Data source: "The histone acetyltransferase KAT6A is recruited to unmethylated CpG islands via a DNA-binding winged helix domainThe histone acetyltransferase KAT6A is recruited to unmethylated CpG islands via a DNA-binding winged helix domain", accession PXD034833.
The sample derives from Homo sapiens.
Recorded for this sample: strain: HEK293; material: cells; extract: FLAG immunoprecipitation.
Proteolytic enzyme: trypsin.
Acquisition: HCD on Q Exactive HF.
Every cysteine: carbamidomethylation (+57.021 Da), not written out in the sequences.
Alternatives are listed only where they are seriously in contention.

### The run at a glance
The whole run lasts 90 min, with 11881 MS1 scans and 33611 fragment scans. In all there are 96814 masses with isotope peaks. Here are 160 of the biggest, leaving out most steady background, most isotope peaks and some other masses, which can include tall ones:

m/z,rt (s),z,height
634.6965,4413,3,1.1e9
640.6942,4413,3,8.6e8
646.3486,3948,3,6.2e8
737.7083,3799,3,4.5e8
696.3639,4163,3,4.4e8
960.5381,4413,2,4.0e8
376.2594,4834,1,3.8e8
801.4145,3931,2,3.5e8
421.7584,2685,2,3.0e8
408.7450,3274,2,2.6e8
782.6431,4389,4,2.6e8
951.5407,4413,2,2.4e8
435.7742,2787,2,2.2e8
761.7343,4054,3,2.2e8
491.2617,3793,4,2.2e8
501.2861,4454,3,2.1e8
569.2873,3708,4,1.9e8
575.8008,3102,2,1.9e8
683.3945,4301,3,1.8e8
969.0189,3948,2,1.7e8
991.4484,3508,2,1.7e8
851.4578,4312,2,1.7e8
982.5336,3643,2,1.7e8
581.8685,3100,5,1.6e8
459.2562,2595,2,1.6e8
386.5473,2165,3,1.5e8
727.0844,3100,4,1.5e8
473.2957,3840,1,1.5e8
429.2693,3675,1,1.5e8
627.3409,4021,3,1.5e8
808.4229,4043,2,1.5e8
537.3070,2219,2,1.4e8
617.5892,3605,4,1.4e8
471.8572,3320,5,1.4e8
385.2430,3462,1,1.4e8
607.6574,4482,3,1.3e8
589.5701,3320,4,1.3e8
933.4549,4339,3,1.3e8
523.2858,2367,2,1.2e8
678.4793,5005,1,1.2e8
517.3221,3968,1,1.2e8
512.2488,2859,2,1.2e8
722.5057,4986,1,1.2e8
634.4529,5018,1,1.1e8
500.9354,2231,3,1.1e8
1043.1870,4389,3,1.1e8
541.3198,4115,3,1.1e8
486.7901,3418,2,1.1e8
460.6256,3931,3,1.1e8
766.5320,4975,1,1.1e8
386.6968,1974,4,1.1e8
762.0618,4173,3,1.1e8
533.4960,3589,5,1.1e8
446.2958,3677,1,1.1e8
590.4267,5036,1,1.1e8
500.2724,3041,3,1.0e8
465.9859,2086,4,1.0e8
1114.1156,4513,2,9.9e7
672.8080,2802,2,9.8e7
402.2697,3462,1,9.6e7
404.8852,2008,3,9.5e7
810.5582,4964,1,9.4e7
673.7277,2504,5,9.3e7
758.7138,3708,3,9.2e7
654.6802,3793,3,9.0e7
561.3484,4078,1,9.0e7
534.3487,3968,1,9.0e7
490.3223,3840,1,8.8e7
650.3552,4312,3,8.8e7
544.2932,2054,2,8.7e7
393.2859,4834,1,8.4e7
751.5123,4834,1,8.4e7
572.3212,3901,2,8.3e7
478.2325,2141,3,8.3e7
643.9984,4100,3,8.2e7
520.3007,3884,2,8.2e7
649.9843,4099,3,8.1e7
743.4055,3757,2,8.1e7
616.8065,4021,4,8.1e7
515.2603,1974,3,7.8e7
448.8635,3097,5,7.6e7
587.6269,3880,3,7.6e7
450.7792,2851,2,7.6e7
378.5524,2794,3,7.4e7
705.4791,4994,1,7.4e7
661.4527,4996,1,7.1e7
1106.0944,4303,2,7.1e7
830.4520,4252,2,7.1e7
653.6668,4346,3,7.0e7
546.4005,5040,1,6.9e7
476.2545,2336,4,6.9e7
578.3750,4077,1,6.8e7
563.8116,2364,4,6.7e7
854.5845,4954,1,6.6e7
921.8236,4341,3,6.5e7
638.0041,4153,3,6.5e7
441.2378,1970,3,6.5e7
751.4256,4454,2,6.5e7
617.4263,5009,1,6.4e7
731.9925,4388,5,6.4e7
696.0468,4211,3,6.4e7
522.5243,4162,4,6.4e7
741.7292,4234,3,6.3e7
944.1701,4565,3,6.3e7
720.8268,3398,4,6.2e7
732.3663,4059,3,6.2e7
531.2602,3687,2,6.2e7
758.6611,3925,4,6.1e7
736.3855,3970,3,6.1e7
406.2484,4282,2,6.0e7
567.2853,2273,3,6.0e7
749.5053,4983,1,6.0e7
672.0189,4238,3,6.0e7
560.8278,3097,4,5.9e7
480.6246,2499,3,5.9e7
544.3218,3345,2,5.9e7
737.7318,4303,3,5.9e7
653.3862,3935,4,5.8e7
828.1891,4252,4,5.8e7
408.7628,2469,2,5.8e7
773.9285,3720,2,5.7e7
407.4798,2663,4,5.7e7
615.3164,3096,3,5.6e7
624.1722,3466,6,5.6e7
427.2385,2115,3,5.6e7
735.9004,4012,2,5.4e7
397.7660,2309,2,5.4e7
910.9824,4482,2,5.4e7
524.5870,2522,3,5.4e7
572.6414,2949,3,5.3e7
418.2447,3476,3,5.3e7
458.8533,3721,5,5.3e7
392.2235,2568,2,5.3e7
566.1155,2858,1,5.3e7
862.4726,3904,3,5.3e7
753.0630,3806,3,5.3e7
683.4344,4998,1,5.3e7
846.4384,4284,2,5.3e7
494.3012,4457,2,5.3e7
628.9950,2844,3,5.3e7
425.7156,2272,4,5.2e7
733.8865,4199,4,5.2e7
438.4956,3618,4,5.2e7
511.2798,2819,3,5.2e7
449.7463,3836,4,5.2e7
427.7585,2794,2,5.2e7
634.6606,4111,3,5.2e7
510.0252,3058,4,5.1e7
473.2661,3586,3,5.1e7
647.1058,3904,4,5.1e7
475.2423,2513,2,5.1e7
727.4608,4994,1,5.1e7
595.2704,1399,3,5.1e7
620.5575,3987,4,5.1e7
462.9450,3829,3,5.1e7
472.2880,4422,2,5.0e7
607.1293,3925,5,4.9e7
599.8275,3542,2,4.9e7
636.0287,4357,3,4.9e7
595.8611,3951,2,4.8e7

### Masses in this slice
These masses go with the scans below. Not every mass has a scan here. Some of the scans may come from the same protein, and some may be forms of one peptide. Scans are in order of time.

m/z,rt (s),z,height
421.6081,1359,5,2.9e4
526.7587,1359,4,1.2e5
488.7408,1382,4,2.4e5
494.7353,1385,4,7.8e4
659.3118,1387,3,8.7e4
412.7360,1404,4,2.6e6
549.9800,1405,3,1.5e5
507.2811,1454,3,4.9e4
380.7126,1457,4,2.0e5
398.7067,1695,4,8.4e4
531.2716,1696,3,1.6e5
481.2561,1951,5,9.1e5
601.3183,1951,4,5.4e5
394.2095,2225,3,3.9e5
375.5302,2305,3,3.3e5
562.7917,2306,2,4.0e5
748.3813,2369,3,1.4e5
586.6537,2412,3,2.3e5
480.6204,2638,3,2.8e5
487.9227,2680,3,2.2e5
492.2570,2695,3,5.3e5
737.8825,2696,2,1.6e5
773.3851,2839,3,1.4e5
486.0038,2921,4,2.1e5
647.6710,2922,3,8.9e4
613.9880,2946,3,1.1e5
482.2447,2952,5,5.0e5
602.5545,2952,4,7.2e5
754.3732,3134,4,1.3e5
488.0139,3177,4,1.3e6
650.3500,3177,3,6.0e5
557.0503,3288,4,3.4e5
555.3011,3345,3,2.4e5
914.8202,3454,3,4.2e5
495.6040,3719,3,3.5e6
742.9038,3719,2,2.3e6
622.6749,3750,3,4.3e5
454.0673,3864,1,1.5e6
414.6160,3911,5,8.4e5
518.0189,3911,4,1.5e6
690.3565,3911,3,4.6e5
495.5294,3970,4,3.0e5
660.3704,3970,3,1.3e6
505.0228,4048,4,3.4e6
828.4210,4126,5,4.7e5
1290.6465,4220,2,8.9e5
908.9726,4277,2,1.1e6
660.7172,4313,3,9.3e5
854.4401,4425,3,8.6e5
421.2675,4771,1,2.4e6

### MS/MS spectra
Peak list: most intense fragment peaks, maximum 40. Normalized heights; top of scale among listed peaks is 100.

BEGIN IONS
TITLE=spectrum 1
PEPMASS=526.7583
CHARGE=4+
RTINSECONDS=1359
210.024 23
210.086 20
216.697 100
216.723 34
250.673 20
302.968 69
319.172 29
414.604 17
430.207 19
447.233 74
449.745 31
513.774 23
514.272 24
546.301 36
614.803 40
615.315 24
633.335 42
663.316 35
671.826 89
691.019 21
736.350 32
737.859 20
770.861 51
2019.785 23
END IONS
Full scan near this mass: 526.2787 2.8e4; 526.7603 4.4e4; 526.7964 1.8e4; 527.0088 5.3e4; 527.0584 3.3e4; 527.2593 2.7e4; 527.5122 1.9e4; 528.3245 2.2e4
First choice: KRRPSGSEQSDNESVQSGR
Confidence: 90%
Lower-ranked matches: none in contention
From: RNA polymerase-associated protein CTR9 homolog (CTR9, Q6PD62)
Labelled peaks: y(3) 319.172 | y(4)-NH3 430.207 | y(4) 447.233 | b(8) 2+ 449.745 | b(9) 2+ 513.774 | b(9) 2+ iso1 514.272 | y(5) 546.301 | b(11) 2+ 614.803 | y(6)-H2O 615.315 | y(6) 633.335 | b(12)-NH3 2+ 663.316 | b(12) 2+ 671.826 | b(13) 2+ 736.350 | b(14)-H2O 2+ 770.861

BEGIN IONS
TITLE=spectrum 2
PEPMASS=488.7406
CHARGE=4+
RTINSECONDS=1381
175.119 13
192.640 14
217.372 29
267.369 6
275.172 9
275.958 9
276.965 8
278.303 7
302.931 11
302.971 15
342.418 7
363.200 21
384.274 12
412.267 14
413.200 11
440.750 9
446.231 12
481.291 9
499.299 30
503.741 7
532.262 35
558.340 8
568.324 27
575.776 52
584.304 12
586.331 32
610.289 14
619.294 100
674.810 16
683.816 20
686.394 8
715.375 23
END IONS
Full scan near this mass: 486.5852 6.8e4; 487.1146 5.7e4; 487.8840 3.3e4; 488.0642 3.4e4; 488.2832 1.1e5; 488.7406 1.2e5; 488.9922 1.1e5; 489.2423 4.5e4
First choice: VRGVSSESSGDREKDSTR
Confidence: 99%
Lower-ranked matches: none in contention
From: Splicing factor 3B subunit 2 (SF3B2, Q13435)
Labelled peaks: y(1) 175.119 | y(3) 363.200 | a(4) 384.274 | b(4) 412.267 | y(11) 3+ 413.200 | y(7) 2+ 446.231 | b(5)-H2O 481.291 | b(5) 499.299 | y(9) 2+ 532.262 | a(6) 558.340 | b(6)-H2O 568.324 | y(10) 2+ 575.776 | b(6) 586.331 | y(11)-H2O 2+ 610.289 | y(11) 2+ 619.294 | y(12)-H2O 2+ 674.810 | y(12) 2+ 683.816 | b(7) 715.375

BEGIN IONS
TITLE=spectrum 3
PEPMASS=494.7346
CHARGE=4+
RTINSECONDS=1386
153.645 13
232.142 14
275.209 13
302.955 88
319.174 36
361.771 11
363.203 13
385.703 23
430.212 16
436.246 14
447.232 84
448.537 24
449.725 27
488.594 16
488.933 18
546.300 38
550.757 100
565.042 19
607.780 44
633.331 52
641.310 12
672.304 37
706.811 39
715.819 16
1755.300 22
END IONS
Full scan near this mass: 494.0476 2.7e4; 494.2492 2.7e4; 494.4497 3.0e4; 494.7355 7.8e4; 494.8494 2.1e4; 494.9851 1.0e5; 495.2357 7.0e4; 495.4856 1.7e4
Against scan 1, the neutral mass is about 128.09 Da lighter. The peaks in common include that scan's y(3), y(4), y(5) and y(6). Shifted by that mass, divided by the ion's charge: scan 1's b(8) 2+ to 385.703 (b(7) 2+ here), b(9) 2+ to 449.725 (b(8) 2+ here), b(11) 2+ to 550.757 (b(10) 2+ here), b(12) 2+ to 607.780 (b(11) 2+ here), b(13) 2+ to 672.304 (b(12) 2+ here).
First choice: RRPSGSEQSDNESVQSGR
Confidence: 99%
Lower-ranked matches: none in contention
From: RNA polymerase-associated protein CTR9 homolog (CTR9, Q6PD62)
Labelled peaks: y(2) 232.142 | y(3) 319.174 | b(7) 2+ 385.703 | y(4)-NH3 430.212 | y(4) 447.232 | b(12) 3+ 448.537 | b(8) 2+ 449.725 | y(5) 546.300 | b(10) 2+ 550.757 | b(11) 2+ 607.780 | y(6) 633.331 | b(12) 2+ 672.304 | b(13)-H2O 2+ 706.811 | b(13) 2+ 715.819

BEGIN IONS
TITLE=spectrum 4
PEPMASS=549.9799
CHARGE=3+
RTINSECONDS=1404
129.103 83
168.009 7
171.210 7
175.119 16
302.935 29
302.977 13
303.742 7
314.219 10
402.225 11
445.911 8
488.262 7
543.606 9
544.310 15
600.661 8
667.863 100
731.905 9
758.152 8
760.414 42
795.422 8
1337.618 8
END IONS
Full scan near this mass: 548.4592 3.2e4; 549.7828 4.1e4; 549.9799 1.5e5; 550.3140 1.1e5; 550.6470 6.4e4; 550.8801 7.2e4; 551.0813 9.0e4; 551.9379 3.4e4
First choice: KGKPHCSRNPVLVR
Confidence: 90%
Lower-ranked matches: none in contention
From: Large ribosomal subunit protein eL6 (RPL6, Q02878)
Labelled peaks: y(1) 175.119 | b(3) 314.219 | p-NH3 3+ 544.310 | y(11) 2+ 667.863 | y(12) 2+ 731.905 | y(13) 2+ 760.414

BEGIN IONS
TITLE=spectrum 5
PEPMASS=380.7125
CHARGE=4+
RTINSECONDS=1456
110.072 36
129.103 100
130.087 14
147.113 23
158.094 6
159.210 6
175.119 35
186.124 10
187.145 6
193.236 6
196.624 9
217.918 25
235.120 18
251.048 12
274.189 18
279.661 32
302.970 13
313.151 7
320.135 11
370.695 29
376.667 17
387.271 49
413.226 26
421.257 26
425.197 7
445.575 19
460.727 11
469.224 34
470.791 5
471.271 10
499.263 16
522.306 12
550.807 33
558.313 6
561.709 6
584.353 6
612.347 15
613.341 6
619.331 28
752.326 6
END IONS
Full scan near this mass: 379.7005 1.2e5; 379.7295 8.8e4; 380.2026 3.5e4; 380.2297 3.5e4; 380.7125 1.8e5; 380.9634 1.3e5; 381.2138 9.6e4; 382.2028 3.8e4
First choice: GKPHCSRNPVLVR
Confidence: 99%
Lower-ranked matches: none in contention
From: Large ribosomal subunit protein eL6 (RPL6, Q02878)
Labelled peaks: imm(H) 110.072 | y(1)-NH3 158.094 | y(1) 175.119 | b(2) 186.124 | int(PH) 235.120 | y(2) 274.189 | b(8) 3+ 313.151 | y(3) 387.271 | y(10) 3+ 413.226 | y(11) 3+ 445.575 | b(8) 2+ 469.224 | y(8) 2+ 470.791 | y(9) 2+ 550.807 | y(10) 2+ 619.331 | int(PHCSRN) 752.326

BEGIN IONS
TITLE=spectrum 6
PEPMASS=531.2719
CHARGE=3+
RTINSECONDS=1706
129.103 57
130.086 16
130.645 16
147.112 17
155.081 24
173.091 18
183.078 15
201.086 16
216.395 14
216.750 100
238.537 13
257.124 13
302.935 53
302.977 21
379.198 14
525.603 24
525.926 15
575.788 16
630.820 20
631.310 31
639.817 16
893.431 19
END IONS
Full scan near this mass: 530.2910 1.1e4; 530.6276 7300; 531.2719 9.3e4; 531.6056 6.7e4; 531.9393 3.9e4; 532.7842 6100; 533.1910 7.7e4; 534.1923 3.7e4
First choice: EALQEKEEQKTMK
Confidence: 99%
Lower-ranked matches: none in contention
From: Splicing factor 3B subunit 2 (SF3B2, Q13435)
Labelled peaks: y(1)-H2O 129.103 | y(1)-NH3 130.086 | y(1) 147.112 | a(2) 173.091 | b(2)-H2O 183.078 | b(2) 201.086 | y(3) 379.198 | y(9) 2+ 575.788 | y(10) 2+ 639.817 | y(7) 893.431

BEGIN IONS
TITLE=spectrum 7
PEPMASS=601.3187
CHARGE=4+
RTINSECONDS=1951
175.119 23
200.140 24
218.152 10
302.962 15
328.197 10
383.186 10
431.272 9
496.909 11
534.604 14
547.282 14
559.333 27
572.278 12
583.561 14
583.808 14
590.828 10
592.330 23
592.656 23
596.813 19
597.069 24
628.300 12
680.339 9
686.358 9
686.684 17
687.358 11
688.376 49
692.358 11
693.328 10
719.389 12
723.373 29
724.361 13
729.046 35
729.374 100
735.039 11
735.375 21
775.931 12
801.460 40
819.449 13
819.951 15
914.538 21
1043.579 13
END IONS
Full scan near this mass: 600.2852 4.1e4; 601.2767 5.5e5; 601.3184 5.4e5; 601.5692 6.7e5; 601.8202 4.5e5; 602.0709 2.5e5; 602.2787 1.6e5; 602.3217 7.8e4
First choice: AKQQGDHSLKEHELLEQQKR
Confidence: 99%
Lower-ranked matches: none in contention
From: Splicing factor 3B subunit 2 (SF3B2, Q13435)
Labelled peaks: y(1) 175.119 | b(2) 200.140 | b(3) 328.197 | b(7) 2+ 383.186 | y(3) 431.272 | b(13) 3+ 496.909 | b(14) 3+ 534.604 | b(10) 2+ 547.282 | y(4) 559.333 | y(19) 4+ 583.561 | y(19) 4+ iso1 583.808 | y(9) 2+ 590.828 | y(14) 3+ 592.330 | p-H2O 4+ 596.813 | p-NH3 4+ 597.069 | b(6) 628.300 | b(12) 2+ 680.339 | y(5) 688.376 | y(17) 3+ 692.358 | y(11) 2+ 719.389 | y(18) 3+ 735.039 | y(18) 3+ iso1 735.375 | y(12) 2+ 775.931 | y(6) 801.460 | y(13) 2+ 819.449 | y(13) 2+ iso1 819.951 | y(7) 914.538 | y(8) 1043.579

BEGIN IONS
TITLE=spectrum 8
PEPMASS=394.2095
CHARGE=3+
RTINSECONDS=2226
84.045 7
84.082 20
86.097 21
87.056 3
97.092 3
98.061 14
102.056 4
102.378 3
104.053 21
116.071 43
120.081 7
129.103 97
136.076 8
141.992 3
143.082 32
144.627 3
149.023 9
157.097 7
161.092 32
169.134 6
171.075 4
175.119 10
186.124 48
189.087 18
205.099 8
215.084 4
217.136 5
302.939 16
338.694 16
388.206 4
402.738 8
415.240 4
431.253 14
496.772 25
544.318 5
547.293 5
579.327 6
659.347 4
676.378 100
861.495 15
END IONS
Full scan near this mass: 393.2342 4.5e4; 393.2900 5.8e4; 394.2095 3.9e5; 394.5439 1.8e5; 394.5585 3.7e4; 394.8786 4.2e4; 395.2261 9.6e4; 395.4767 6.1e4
First choice: STMGKPQRLY
Confidence: 99%
Lower-ranked matches: none in contention
From: Large ribosomal subunit protein uL1 (RPL10A, P62906)
Labelled peaks: imm(Q-NH3) 84.045 | imm(K-NH3) 84.082 | imm(L/I) 86.097 | imm(M) 104.053 | imm(Y) 136.076 | a(2) 161.092 | b(2)-H2O 171.075 | int(GK) 186.124 | b(2) 189.087 | y(5) 2+ 338.694 | p-H2O 3+ 388.206 | y(6) 2+ 402.738 | y(7) 2+ 431.253 | y(8) 2+ 496.772 | y(9) 2+ 547.293 | y(4) 579.327 | y(5)-NH3 659.347 | y(5) 676.378 | y(7) 861.495

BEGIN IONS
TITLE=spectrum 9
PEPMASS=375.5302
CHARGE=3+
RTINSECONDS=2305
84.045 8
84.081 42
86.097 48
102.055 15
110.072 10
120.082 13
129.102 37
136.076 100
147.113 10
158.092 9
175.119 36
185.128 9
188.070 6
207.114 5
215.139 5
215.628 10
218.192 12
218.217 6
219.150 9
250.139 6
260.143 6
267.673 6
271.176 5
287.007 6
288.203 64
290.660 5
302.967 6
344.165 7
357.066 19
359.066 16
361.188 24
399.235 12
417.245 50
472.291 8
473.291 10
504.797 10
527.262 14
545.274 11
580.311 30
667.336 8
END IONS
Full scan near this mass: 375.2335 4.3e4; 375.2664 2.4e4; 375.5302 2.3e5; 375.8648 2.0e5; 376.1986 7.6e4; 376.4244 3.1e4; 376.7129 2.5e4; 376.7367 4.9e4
First choice: KMTPSYEIR
Confidence: 99%
Lower-ranked matches: none in contention
From: ATP-dependent RNA helicase A (DHX9, Q08211)
Labelled peaks: imm(E-H2O) 84.045 | imm(K-NH3) 84.081 | imm(L/I) 86.097 | imm(E) 102.055 | imm(Y) 136.076 | y(1)-NH3 158.092 | y(1) 175.119 | b(2) 260.143 | y(2)-NH3 271.176 | y(2) 288.203 | y(4) 2+ 290.660 | b(3)-NH3 344.165 | b(3) 361.188 | y(3)-H2O 399.235 | y(3) 417.245 | b(5)-H2O 527.262 | b(5) 545.274 | y(4) 580.311 | y(5) 667.336

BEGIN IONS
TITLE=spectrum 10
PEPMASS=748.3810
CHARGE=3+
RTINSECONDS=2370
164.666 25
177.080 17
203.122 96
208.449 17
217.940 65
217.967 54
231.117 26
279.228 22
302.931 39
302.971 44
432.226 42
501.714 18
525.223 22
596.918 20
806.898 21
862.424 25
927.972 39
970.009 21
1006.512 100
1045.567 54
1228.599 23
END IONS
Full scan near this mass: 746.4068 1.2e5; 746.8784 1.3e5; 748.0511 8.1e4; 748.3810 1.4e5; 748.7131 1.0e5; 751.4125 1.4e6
First choice: MVSALQQQQQQQQRQPGMK selected as M+1
Confidence: 60%
Lower-ranked matches: none in contention
From: Trinucleotide repeat-containing gene 6B protein (TNRC6B, Q9UPQ9), if the peptide is right
Labelled peaks: a(2) 203.122 | b(2) 231.117 | y(4) 432.226 | y(13) 2+ 806.898 | y(14)-NH3 2+ 862.424 | y(17) 2+ 1006.512 | y(10) 1228.599

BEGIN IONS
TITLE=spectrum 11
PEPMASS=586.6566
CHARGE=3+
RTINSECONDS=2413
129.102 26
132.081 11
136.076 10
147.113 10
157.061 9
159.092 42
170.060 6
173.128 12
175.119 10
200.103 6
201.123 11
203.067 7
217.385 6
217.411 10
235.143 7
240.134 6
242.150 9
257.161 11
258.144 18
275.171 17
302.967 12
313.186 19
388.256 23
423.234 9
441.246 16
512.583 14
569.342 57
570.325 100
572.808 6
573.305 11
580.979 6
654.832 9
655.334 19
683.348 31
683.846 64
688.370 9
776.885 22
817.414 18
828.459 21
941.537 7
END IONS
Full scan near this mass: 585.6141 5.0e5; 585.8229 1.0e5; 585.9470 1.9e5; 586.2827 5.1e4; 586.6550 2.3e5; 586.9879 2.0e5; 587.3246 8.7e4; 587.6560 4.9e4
First choice: SLSRPSSLIEQEKQR
Confidence: 90%
Lower-ranked matches: none in contention
From: A-kinase anchor protein 13 (AKAP13, Q12802)
Labelled peaks: a(2) 173.128 | y(1) 175.119 | b(2) 201.123 | p-NH3 3+ 580.979 | b(12)-H2O 2+ 655.334 | y(5) 688.370 | y(6) 817.414 | b(8) 828.459 | b(9) 941.537

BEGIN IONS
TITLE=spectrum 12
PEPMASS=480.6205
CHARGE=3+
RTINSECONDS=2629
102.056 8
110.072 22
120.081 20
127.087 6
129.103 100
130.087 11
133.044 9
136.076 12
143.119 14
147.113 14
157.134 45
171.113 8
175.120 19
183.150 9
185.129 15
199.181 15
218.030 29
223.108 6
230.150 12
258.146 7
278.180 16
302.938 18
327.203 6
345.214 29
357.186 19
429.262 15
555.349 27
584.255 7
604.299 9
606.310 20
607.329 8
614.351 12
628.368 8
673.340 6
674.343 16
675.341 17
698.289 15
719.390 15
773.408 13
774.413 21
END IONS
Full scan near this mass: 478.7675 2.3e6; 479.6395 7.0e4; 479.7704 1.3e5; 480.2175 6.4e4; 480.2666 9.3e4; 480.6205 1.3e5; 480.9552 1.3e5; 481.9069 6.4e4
First choice: TKDIKEGIPLPTK
Confidence: 85%
Lower-ranked matches: none in contention
From: Large ribosomal subunit protein uL11m (MRPL11, Q9Y3B7)
Labelled peaks: imm(E) 102.056 | y(1)-H2O 129.103 | y(1)-NH3 130.087 | y(1) 147.113 | b(2) 230.150 | y(5) 2+ 278.180 | y(3)-H2O 327.203 | y(3) 345.214 | y(5) 555.349

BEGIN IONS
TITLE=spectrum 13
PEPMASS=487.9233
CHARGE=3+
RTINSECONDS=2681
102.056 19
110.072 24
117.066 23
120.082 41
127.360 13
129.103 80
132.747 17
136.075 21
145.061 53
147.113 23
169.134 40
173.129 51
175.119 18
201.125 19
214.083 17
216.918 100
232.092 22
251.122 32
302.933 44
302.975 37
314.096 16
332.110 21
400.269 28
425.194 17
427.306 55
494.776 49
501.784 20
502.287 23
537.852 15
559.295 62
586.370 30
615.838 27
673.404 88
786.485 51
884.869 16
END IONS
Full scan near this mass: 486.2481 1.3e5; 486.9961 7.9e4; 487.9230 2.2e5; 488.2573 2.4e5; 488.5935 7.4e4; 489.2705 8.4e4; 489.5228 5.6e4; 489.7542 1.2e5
First choice: SGSLDSELSVSPKR
Confidence: 99%
Lower-ranked matches: none in contention
From: A-kinase anchor protein 13 (AKAP13, Q12802)
Labelled peaks: imm(E) 102.056 | a(2) 117.066 | b(2) 145.061 | y(1) 175.119 | b(3)-H2O 214.083 | b(3) 232.092 | int(DSE-H2O) 314.096 | int(DSE) 332.110 | y(3) 400.269 | y(9) 2+ 501.784 | y(9) 2+ iso1 502.287 | y(10) 2+ 559.295 | y(5) 586.370 | y(11) 2+ 615.838 | y(6) 673.404 | y(7) 786.485

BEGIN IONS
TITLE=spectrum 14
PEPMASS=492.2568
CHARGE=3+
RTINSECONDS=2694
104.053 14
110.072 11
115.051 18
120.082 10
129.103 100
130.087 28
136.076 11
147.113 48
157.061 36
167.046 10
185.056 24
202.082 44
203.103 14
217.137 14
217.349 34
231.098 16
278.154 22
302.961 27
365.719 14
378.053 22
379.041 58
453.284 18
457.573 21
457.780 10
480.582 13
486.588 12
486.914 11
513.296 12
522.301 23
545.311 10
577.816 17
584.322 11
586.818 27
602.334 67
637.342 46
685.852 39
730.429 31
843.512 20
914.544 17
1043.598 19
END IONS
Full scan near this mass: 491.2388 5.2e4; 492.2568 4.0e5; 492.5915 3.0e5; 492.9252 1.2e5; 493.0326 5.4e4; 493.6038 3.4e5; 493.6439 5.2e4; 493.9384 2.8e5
First choice: SNTEEALKGGPLMK
Confidence: 99%
Lower-ranked matches: none in contention
From: A-kinase anchor protein 13 (AKAP13, Q12802)
Labelled peaks: imm(M) 104.053 | int(GG) 115.051 | y(1)-H2O 129.103 | y(1)-NH3 130.087 | y(1) 147.113 | b(2)-NH3 185.056 | b(2) 202.082 | int(TE-CO) 203.103 | int(TE) 231.098 | y(2) 278.154 | y(7) 2+ 365.719 | y(9) 2+ 457.780 | p-NH3 3+ 486.588 | y(10)-H2O 2+ 513.296 | y(10) 2+ 522.301 | y(5) 545.311 | y(11)-H2O 2+ 577.816 | y(11) 2+ 586.818 | y(6) 602.334 | y(12) 2+ 637.342 | y(13)-NH3 2+ 685.852 | y(7) 730.429 | y(8) 843.512 | y(9) 914.544 | y(10) 1043.598

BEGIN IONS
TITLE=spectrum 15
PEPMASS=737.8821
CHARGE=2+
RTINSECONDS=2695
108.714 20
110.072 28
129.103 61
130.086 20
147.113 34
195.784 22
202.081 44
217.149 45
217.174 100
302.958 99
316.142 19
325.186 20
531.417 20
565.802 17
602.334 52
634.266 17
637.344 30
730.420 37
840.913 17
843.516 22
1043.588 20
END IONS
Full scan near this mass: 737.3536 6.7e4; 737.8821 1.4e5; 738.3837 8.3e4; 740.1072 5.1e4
The same neutral mass as scan 14, at another charge and at about the same time. Shared peaks include scan 14's b(2), y(1), y(6), y(7), y(8), y(10) and y(12) 2+.
First choice: SNTEEALKGGPLMK
Confidence: 90%
Lower-ranked matches: none in contention
From: A-kinase anchor protein 13 (AKAP13, Q12802)
Labelled peaks: y(1)-H2O 129.103 | y(1)-NH3 130.086 | y(1) 147.113 | b(2) 202.081 | int(GGPL) 325.186 | y(6) 602.334 | y(12) 2+ 637.344 | y(7) 730.420 | y(8) 843.516 | y(10) 1043.588

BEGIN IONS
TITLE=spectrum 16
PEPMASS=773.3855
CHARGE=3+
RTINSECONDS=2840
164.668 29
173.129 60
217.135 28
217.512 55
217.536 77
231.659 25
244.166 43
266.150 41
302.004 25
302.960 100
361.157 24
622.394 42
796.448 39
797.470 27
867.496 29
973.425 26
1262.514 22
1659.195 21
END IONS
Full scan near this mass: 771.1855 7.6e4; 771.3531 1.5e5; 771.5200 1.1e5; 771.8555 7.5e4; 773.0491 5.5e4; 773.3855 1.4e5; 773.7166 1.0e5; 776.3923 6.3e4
First choice: SICSDSSSKGSPSVAASSPPAIPK selected as M+1
Confidence: 60%
Lower-ranked matches: none in contention
From: Zinc finger protein 592 (ZNF592, Q92610), if the peptide is right
Labelled peaks: a(2) 173.129 | y(2) 244.166 | int(PPA) 266.150 | b(3) 361.157 | y(6) 622.394 | y(9) 867.496

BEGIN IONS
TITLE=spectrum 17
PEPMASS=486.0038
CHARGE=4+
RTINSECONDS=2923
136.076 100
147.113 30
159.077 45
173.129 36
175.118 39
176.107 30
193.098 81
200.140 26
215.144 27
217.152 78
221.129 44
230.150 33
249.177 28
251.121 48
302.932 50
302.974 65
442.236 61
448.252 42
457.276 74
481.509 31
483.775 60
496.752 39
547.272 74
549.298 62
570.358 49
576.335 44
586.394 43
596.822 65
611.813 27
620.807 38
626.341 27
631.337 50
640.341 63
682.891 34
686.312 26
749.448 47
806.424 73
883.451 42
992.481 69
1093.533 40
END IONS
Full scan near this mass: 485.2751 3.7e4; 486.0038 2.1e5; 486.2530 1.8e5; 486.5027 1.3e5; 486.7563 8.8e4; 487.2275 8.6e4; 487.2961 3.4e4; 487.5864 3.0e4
First choice: TKNILMFTGETEATKEK
Confidence: 99%
Lower-ranked matches: none in contention
From: RNA polymerase-associated protein CTR9 homolog (CTR9, Q6PD62)
Labelled peaks: y(1) 147.113 | b(2) 230.150 | b(4) 457.276 | y(9) 2+ 496.752 | y(10) 2+ 547.272 | b(5) 570.358 | y(5) 576.335 | y(11) 2+ 620.807 | y(7) 806.424 | y(9) 992.481 | y(10) 1093.533

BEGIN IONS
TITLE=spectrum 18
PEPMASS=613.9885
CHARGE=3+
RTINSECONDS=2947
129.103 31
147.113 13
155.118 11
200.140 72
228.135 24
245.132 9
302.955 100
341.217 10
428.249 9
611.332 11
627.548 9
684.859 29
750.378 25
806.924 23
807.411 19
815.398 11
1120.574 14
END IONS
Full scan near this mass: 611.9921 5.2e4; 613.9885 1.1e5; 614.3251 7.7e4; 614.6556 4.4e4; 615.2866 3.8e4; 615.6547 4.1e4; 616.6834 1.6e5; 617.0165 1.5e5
First choice: NILMFTGETEATKEKK
Confidence: 90%
Lower-ranked matches: none in contention
From: RNA polymerase-associated protein CTR9 homolog (CTR9, Q6PD62)
Labelled peaks: y(1)-H2O 129.103 | y(1) 147.113 | a(2) 200.140 | b(2) 228.135 | int(LM) 245.132 | b(3) 341.217 | y(11) 2+ 611.332 | y(12) 2+ 684.859 | y(13) 2+ 750.378 | y(14) 2+ 806.924 | y(10) 1120.574

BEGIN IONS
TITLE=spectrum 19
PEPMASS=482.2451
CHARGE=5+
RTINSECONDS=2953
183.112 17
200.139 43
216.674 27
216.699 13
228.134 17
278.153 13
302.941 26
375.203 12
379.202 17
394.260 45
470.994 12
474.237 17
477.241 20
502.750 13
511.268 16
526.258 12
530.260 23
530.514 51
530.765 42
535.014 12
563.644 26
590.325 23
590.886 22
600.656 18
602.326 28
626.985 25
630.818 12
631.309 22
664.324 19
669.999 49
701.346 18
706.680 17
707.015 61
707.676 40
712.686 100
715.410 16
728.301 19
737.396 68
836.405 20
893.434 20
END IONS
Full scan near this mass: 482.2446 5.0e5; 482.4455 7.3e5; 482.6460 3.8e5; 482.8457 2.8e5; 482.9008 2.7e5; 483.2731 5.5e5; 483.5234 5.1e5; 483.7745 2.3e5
First choice: TGIQEMREALQEKEEQKTMK
Confidence: 90%
Lower-ranked matches: none in contention
From: Splicing factor 3B subunit 2 (SF3B2, Q13435)
Labelled peaks: y(2) 278.153 | y(3) 379.202 | y(8) 2+ 511.268 | y(15) 3+ 626.985 | y(10)-H2O 2+ 630.818 | y(10)-NH3 2+ 631.309 | y(16) 3+ 669.999 | y(17) 3+ 712.686 | y(7) 893.434

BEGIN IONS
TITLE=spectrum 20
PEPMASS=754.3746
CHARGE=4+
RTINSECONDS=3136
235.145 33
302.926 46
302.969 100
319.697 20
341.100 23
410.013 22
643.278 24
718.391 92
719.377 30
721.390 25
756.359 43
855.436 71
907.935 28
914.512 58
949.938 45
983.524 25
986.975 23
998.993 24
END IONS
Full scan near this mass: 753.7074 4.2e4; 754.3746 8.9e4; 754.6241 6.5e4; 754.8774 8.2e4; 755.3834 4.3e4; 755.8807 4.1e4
First choice: RNNEELVVSASCKEPEQEPVPAQFQK selected as M+1
Confidence: 90%
Lower-ranked matches: none in contention
From: Zinc finger protein 512 (ZNF512, Q96ME7)
Labelled peaks: b(5) 643.278 | y(6) 718.391 | b(6) 756.359 | b(7) 855.436 | y(15) 2+ 907.935 | y(8) 914.512 | y(17) 2+ 986.975

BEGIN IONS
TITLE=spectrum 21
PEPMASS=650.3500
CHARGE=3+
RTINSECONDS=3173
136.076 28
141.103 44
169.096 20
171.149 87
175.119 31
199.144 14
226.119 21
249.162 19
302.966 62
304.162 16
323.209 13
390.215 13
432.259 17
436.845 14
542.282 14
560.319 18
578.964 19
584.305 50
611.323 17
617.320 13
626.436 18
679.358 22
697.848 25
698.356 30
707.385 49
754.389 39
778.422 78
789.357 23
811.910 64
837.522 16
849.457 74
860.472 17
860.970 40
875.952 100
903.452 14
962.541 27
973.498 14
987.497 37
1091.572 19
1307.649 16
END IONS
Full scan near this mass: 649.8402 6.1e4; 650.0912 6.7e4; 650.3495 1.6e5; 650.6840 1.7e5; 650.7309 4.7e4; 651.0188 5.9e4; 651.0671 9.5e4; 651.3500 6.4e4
First choice: VVKDLSSEELAAFQKER
Confidence: 99%
Lower-ranked matches: none in contention
From: Large ribosomal subunit protein uL11m (MRPL11, Q9Y3B7)
Labelled peaks: a(2) 171.149 | y(1) 175.119 | b(2) 199.144 | y(2) 304.162 | y(3) 432.259 | b(10)-NH3 2+ 542.282 | y(4) 560.319 | y(15) 3+ 584.305 | y(12) 2+ 697.848 | y(12) 2+ iso1 698.356 | y(5) 707.385 | y(13) 2+ 754.389 | y(6) 778.422 | y(14) 2+ 811.910 | y(7) 849.457 | y(15) 2+ 875.952 | y(8) 962.541 | b(9) 987.497 | y(9) 1091.572 | y(11) 1307.649

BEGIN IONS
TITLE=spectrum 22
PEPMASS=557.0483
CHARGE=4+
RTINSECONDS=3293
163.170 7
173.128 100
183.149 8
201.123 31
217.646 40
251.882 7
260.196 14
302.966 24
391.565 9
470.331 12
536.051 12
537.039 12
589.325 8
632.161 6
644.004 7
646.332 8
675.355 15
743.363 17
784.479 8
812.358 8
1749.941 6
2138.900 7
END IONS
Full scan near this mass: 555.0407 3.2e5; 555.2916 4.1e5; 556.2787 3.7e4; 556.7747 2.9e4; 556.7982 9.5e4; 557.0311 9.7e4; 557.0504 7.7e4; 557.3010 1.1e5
First choice: SLAGMKYHVMANHNSLPILK selected as M+1
Confidence: 55%
Lower-ranked matches: none in contention
From: Zinc finger protein 512 (ZNF512, Q96ME7), if the peptide is right
Labelled peaks: a(2) 173.128 | b(2) 201.123 | y(2) 260.196 | y(4) 470.331 | y(18) 3+ 675.355

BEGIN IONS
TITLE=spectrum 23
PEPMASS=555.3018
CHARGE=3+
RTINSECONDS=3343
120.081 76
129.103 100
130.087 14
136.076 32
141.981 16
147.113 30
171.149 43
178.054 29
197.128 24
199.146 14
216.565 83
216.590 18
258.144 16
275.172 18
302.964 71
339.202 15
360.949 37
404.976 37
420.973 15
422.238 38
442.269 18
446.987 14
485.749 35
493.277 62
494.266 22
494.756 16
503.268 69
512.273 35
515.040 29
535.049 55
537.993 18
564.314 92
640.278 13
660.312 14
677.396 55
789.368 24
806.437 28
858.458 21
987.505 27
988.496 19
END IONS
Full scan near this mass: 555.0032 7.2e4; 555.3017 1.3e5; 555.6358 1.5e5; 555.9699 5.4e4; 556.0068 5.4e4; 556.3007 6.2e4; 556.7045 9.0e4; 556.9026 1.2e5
Against scan 21, the neutral mass is about 285.14 Da lighter. The peaks in common include that scan's b(2) and b(9). Moved by the same mass: scan 21's y(3) to 147.113 (y(1) here), y(4) to 275.172 (y(2) here), y(5) to 422.238 (y(3) here), y(6) to 493.277 (y(4) here), y(7) to 564.314 (y(5) here).
First choice: VVKDLSSEELAAFQK
Confidence: 99%
Lower-ranked matches: none in contention
From: Large ribosomal subunit protein uL11m (MRPL11, Q9Y3B7)
Labelled peaks: imm(F) 120.081 | y(1)-H2O 129.103 | y(1)-NH3 130.087 | y(1) 147.113 | a(2) 171.149 | b(2) 199.146 | y(2)-NH3 258.144 | y(2) 275.172 | y(6) 2+ 339.202 | y(3) 422.238 | b(4) 442.269 | y(4) 493.277 | y(5) 564.314 | y(6) 677.396 | y(7) 806.437 | b(8) 858.458 | b(9) 987.505

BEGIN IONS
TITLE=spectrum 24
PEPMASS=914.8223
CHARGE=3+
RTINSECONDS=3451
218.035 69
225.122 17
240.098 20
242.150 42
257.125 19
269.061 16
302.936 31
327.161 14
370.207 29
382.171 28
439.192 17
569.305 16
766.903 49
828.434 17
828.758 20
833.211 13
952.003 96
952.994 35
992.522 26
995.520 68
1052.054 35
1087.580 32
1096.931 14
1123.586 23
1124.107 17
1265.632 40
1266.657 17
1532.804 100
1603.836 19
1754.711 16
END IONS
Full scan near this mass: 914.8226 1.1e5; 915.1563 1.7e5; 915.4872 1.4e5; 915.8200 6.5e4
First choice: LQQQAALSPTTAPAVSSVSKQETIMR
Confidence: 90%
Lower-ranked matches: none in contention
From: Transcriptional repressor p66-beta (GATAD2B, Q8WXI9)
Labelled peaks: b(2)-NH3 225.122 | b(2) 242.150 | int(QQ) 257.125 | b(3) 370.207 | b(5) 569.305 | y(14) 2+ 766.903 | y(18) 2+ 952.003 | y(8) 992.522 | y(19) 2+ 995.520 | y(20) 2+ 1052.054 | y(21) 2+ 1087.580 | y(11) 1265.632 | y(14) 1532.804 | y(15) 1603.836

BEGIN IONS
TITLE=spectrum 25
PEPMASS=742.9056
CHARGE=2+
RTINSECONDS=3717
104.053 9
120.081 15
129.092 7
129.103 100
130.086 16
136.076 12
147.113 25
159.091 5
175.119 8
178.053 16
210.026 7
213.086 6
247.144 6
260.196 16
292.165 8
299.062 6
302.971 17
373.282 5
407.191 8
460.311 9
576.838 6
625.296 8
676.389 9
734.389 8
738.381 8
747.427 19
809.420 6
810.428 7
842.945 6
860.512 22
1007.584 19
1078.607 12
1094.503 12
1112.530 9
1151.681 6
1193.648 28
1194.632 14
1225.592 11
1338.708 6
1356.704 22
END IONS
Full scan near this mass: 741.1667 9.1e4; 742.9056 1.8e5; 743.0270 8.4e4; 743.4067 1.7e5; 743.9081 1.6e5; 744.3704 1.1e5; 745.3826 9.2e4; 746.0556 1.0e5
First choice: KYDAFLASESLIK
Confidence: 99%
Lower-ranked matches: none in contention
From: Large ribosomal subunit protein uL1 (RPL10A, P62906)
Labelled peaks: imm(F) 120.081 | y(1)-H2O 129.103 | y(1)-NH3 130.086 | imm(Y) 136.076 | y(1) 147.113 | y(2) 260.196 | b(2) 292.165 | y(3) 373.282 | b(3) 407.191 | y(4) 460.311 | b(5) 625.296 | y(6) 676.389 | p-NH3 2+ 734.389 | b(6) 738.381 | y(7) 747.427 | b(7) 809.420 | b(7) iso1 810.428 | y(8) 860.512 | y(9) 1007.584 | y(10) 1078.607 | b(10)-H2O 1094.503 | b(10) 1112.530 | y(11) 1193.648 | b(11) 1225.592 | b(12) 1338.708 | y(12) 1356.704

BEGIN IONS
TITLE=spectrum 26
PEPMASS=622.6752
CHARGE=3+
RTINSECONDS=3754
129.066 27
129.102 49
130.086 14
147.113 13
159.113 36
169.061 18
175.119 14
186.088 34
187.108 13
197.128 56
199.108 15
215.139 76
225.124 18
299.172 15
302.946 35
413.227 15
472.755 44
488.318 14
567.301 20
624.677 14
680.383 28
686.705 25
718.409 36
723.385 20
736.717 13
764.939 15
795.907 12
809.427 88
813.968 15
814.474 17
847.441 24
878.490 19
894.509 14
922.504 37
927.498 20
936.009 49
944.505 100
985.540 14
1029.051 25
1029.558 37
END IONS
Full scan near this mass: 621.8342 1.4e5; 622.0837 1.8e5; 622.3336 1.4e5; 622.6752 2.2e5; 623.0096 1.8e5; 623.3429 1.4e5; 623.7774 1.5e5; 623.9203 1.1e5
First choice: RQQPGIELPETELSLR
Confidence: 99%
Lower-ranked matches: none in contention
From: Zinc finger protein 512 (ZNF512, Q96ME7)
Labelled peaks: y(1) 175.119 | b(3) 413.227 | y(8) 2+ 472.755 | y(4) 488.318 | b(5) 567.301 | b(6) 680.383 | y(6) 718.409 | b(7) 809.427 | y(7) 847.441 | b(8) 922.504 | y(8) 944.505

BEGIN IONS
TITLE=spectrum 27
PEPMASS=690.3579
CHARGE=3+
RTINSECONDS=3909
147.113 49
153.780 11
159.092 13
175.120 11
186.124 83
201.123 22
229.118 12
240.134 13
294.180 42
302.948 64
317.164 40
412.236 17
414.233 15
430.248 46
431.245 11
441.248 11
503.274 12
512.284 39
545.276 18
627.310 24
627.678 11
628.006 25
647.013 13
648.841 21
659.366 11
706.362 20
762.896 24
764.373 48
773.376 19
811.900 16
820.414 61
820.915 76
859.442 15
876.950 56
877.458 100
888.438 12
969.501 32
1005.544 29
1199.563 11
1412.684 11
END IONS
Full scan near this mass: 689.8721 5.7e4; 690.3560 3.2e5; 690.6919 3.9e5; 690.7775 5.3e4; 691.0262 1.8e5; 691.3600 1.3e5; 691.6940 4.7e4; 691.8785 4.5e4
First choice: MGKIDIDYQKLHDAFFK
Confidence: 99%
Lower-ranked matches: none in contention
From: Splicing factor 3B subunit 2 (SF3B2, Q13435)
Labelled peaks: y(1) 147.113 | int(GK) 186.124 | int(ID-CO) 201.123 | int(ID) 229.118 | y(2) 294.180 | b(3) 317.164 | b(4)-H2O 412.236 | int(GKID) 414.233 | b(4) 430.248 | y(3) 441.248 | y(8) 2+ 503.274 | y(4) 512.284 | b(5) 545.276 | y(5) 627.310 | y(10) 2+ 648.841 | y(11) 2+ 706.362 | y(12) 2+ 762.896 | y(6) 764.373 | b(7) 773.376 | y(13)-NH3 2+ 811.900 | y(13) 2+ 820.414 | y(13) 2+ iso1 820.915 | y(7)-H2O 859.442 | y(14) 2+ 876.950 | y(7) 877.458 | b(15) 2+ 888.438 | y(16) 2+ 969.501 | y(8) 1005.544

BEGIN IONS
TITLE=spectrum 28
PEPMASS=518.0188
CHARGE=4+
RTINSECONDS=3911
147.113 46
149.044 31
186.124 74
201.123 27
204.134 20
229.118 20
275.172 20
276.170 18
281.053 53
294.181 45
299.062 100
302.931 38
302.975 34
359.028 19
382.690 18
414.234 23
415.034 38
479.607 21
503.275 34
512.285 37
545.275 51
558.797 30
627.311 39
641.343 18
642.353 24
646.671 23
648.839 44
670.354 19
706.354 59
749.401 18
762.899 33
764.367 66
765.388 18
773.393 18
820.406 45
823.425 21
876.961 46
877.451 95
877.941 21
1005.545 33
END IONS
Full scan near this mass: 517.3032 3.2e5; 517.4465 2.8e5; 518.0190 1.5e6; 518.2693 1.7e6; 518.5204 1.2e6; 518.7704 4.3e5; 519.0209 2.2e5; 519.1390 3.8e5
Same neutral mass as scan 27, in a different charge state and at about the same time. The peaks in common include scan 27's y(7), y(8), y(8) 2+, y(10) 2+, y(11) 2+, y(12) 2+, y(13) 2+ and y(14) 2+.
First choice: MGKIDIDYQKLHDAFFK
Confidence: 99%
Lower-ranked matches: none in contention
From: Splicing factor 3B subunit 2 (SF3B2, Q13435)
Labelled peaks: y(1) 147.113 | int(GK) 186.124 | int(ID-CO) 201.123 | int(ID) 229.118 | y(2)-H2O 276.170 | y(2) 294.181 | y(6) 2+ 382.690 | int(GKID) 414.234 | y(8) 2+ 503.275 | y(4) 512.285 | b(5) 545.275 | y(9)-NH3 2+ 558.797 | y(5) 627.311 | b(6)-NH3 641.343 | y(16) 3+ 646.671 | y(10) 2+ 648.839 | y(11) 2+ 706.354 | y(12) 2+ 762.899 | y(6) 764.367 | b(7) 773.393 | y(13) 2+ 820.406 | y(14) 2+ 876.961 | y(7) 877.451 | y(8) 1005.545

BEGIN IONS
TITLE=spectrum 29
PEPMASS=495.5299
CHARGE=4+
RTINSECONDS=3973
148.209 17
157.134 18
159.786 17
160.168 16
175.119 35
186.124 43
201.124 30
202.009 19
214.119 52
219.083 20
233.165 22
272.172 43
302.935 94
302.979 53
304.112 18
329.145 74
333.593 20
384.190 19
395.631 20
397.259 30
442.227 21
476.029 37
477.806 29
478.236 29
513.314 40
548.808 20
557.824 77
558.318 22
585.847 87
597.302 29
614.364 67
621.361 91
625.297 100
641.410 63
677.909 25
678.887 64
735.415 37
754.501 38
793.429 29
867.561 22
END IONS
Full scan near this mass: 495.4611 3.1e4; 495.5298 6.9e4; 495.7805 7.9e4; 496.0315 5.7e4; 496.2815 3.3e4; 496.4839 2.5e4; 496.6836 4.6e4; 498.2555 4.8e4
Relative to scan 25, this peptide measures about 494.29 Da heavier. Recurring here: that scan's b(5). Moved by the same mass: that scan's y(1) to 641.410 (y(5) here), y(2) to 754.501 (y(6) here).
First choice: KYDAFLASESLIKQIPR
Confidence: 99%
Lower-ranked matches: none in contention
From: Large ribosomal subunit protein uL1 (RPL10A, P62906)
Labelled peaks: y(1) 175.119 | y(2) 272.172 | int(SES) 304.112 | y(8) 2+ 477.806 | b(4) 478.236 | y(4) 513.314 | y(10) 2+ 585.847 | a(5) 597.302 | y(11) 2+ 621.361 | b(5) 625.297 | y(5) 641.410 | y(12) 2+ 677.909 | y(6) 754.501

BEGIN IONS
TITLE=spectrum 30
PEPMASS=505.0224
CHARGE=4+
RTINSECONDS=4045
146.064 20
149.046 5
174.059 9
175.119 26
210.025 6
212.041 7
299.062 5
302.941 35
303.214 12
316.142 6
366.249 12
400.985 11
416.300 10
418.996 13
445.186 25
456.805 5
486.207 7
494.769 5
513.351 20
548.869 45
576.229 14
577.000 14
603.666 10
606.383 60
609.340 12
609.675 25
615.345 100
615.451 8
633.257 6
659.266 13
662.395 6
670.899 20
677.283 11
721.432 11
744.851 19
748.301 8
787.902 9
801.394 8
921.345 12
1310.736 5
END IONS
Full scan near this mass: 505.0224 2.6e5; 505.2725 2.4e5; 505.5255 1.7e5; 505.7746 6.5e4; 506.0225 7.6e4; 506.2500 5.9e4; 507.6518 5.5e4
First choice: [+42.0106]-MDRMTEDALRLNLLKR
Confidence: 99%
Lower-ranked matches: none in contention
From: Transcriptional repressor p66-beta (GATAD2B, Q8WXI9)
Labelled peaks: a(1) 146.064 | b(1) 174.059 | y(1) 175.119 | y(2) 303.214 | y(9) 3+ 366.249 | y(3) 416.300 | b(3) 445.186 | y(7) 2+ 456.805 | y(8) 2+ 513.351 | y(9) 2+ 548.869 | b(4) 576.229 | y(14) 3+ 577.000 | y(10) 2+ 606.383 | y(15) 3+ 615.345 | b(5)-H2O 659.266 | y(11)-NH3 2+ 662.395 | y(11) 2+ 670.899 | y(12) 2+ 721.432 | b(12) 2+ 744.851 | b(13) 2+ 801.394 | b(7) 921.345

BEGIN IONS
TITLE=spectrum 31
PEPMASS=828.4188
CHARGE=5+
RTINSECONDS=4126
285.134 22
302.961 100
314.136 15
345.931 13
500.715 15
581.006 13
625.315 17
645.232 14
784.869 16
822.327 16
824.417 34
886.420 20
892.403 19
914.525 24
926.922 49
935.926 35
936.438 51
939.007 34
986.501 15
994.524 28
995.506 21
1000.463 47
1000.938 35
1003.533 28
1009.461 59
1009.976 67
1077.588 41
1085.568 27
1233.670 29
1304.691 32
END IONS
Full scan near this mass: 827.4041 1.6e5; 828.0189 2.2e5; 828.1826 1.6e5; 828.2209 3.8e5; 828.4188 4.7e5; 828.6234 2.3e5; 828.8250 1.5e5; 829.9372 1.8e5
First choice: HFACEQNLLSRPDGSASFLQGDTSVLAGVYGPAEVKVSK selected as M+3
Confidence: 85%
Lower-ranked matches: none in contention
From: Exosome complex component RRP46 (EXOSC5, Q9NQT4)
Labelled peaks: b(2) 285.134 | b(8) 2+ 500.715 | b(5) 645.232 | b(13) 2+ 784.869 | p-NH3 5+ 824.417 | b(16) 2+ 892.403 | y(9) 914.525 | b(17)-H2O 2+ 926.922 | b(17) 2+ 935.926 | y(19) 2+ 939.007 | y(20)-NH3 2+ 994.524 | b(18)-H2O 2+ 1000.463 | b(18)-NH3 2+ 1000.938 | b(18) 2+ 1009.461 | y(10) 1077.588 | y(12) 1233.670 | y(13) 1304.691

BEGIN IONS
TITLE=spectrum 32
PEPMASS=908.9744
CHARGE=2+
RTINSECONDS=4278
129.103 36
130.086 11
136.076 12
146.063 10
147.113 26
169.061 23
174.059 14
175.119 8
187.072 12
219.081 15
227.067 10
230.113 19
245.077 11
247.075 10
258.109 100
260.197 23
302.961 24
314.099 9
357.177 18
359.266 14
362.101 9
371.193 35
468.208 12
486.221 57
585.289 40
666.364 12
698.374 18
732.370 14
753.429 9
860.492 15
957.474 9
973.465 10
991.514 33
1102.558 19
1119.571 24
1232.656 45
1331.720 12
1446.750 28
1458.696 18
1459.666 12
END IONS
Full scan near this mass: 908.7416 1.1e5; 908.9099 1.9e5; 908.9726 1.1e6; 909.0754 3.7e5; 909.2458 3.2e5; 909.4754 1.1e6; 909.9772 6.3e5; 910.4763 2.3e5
First choice: [+42.0106]-SGALDVLQMKEEDVLK
Confidence: 99%
Lower-ranked matches: none in contention
From: Small ribosomal subunit protein uS2 (RPSA, P08865) (or a close relative)
Labelled peaks: y(1)-H2O 129.103 | y(1)-NH3 130.086 | y(1) 147.113 | b(2)-H2O 169.061 | b(2) 187.072 | int(ED-H2O) 227.067 | a(3) 230.113 | int(ED) 245.077 | b(3) 258.109 | y(2) 260.197 | int(GALD) 357.177 | y(3) 359.266 | b(4) 371.193 | b(5)-H2O 468.208 | b(5) 486.221 | b(6) 585.289 | y(11) 2+ 666.364 | b(7) 698.374 | b(9) 957.474 | y(8) 991.514 | y(9) 1119.571 | y(10) 1232.656 | y(11) 1331.720 | y(12) 1446.750

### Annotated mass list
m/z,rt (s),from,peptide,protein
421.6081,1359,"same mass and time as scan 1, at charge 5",KRRPSGSEQSDNESVQSGR,CTR9
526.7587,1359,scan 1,KRRPSGSEQSDNESVQSGR,CTR9
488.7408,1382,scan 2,VRGVSSESSGDREKDSTR,SF3B2
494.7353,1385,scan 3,RRPSGSEQSDNESVQSGR,CTR9
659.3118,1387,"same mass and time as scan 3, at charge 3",RRPSGSEQSDNESVQSGR,CTR9
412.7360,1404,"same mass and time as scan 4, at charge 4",KGKPHCSRNPVLVR,RPL6
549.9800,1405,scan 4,KGKPHCSRNPVLVR,RPL6
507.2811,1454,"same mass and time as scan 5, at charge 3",GKPHCSRNPVLVR,RPL6
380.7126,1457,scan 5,GKPHCSRNPVLVR,RPL6
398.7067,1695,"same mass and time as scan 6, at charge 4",EALQEKEEQKTMK,SF3B2
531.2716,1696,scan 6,EALQEKEEQKTMK,SF3B2
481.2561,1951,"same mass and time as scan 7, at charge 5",AKQQGDHSLKEHELLEQQKR,SF3B2
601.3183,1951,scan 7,AKQQGDHSLKEHELLEQQKR,SF3B2
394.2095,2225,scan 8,STMGKPQRLY,RPL10A
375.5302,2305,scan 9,KMTPSYEIR,DHX9
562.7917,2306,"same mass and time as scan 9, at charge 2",KMTPSYEIR,DHX9
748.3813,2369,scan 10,MVSALQQQQQQQQRQPGMK selected as M+1 (uncertain),"TNRC6B, if the peptide is right"
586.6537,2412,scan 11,SLSRPSSLIEQEKQR,AKAP13
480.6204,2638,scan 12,TKDIKEGIPLPTK,MRPL11
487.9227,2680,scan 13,SGSLDSELSVSPKR,AKAP13
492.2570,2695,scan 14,SNTEEALKGGPLMK,AKAP13
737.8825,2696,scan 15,SNTEEALKGGPLMK,AKAP13
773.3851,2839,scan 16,SICSDSSSKGSPSVAASSPPAIPK selected as M+1 (uncertain),"ZNF592, if the peptide is right"
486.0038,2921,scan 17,TKNILMFTGETEATKEK,CTR9
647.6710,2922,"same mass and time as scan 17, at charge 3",TKNILMFTGETEATKEK,CTR9
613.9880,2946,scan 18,NILMFTGETEATKEKK,CTR9
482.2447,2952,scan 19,TGIQEMREALQEKEEQKTMK,SF3B2
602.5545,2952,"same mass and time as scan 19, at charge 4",TGIQEMREALQEKEEQKTMK,SF3B2
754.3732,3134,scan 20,RNNEELVVSASCKEPEQEPVPAQFQK selected as M+1,ZNF512
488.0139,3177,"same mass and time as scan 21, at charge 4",VVKDLSSEELAAFQKER,MRPL11
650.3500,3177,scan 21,VVKDLSSEELAAFQKER,MRPL11
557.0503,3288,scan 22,SLAGMKYHVMANHNSLPILK selected as M+1 (uncertain),"ZNF512, if the peptide is right"
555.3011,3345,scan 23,VVKDLSSEELAAFQK,MRPL11
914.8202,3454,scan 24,LQQQAALSPTTAPAVSSVSKQETIMR,GATAD2B
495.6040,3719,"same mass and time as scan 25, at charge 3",KYDAFLASESLIK,RPL10A
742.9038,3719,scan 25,KYDAFLASESLIK,RPL10A
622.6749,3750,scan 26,RQQPGIELPETELSLR,ZNF512
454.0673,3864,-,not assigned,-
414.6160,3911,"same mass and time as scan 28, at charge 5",MGKIDIDYQKLHDAFFK,SF3B2
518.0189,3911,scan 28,MGKIDIDYQKLHDAFFK,SF3B2
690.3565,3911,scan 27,MGKIDIDYQKLHDAFFK,SF3B2
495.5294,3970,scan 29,KYDAFLASESLIKQIPR,RPL10A
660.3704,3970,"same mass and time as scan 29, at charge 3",KYDAFLASESLIKQIPR,RPL10A
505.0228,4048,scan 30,[+42.0106]-MDRMTEDALRLNLLKR,GATAD2B
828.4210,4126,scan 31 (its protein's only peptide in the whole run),HFACEQNLLSRPDGSASFLQGDTSVLAGVYGPAEVKVSK selected as M+3,EXOSC5 (rests on one peptide)
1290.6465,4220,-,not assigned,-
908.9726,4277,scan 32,[+42.0106]-SGALDVLQMKEEDVLK,RPSA (or a close relative)
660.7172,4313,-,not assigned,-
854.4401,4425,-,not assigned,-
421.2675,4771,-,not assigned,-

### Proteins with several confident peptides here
- Scans 1, 3, 17 and 18: 4 peptides of RNA polymerase-associated protein CTR9 homolog (CTR9, Q6PD62). These scans cover residues 885-902 and 1093-1111 of its 1173 residues.
- Scans 2, 6, 7, 19, 27 and 28: 5 peptides of Splicing factor 3B subunit 2 (SF3B2, Q13435). These scans cover residues 164-183, 339-356, 531-550 and 561-577 of its 895 residues.
- Scans 4 and 5: 2 peptides of Large ribosomal subunit protein eL6 (RPL6, Q02878). These scans cover residues 39-52 of its 288 residues.
- Scans 8, 25 and 29: 3 peptides of Large ribosomal subunit protein uL1 (RPL10A, P62906). These scans cover residues 106-122 and 208-217 of its 217 residues.
- Scans 11, 13, 14 and 15: 3 peptides of A-kinase anchor protein 13 (AKAP13, Q12802). These scans cover residues 2409-2422, 2561-2575 and 2718-2731 of its 2813 residues.
- Scans 12, 21 and 23: 3 peptides of Large ribosomal subunit protein uL11m (MRPL11, Q9Y3B7). These scans cover residues 57-69 and 155-171 of its 192 residues.
- Scans 20 and 26: 2 peptides of Zinc finger protein 512 (ZNF512, Q96ME7). These scans cover residues 507-522 and 529-554 of its 567 residues. Scan 22 may belong here too.
- Scans 24 and 30: 2 peptides of Transcriptional repressor p66-beta (GATAD2B, Q8WXI9). These scans cover residues 1-16 and 479-504 of its 593 residues.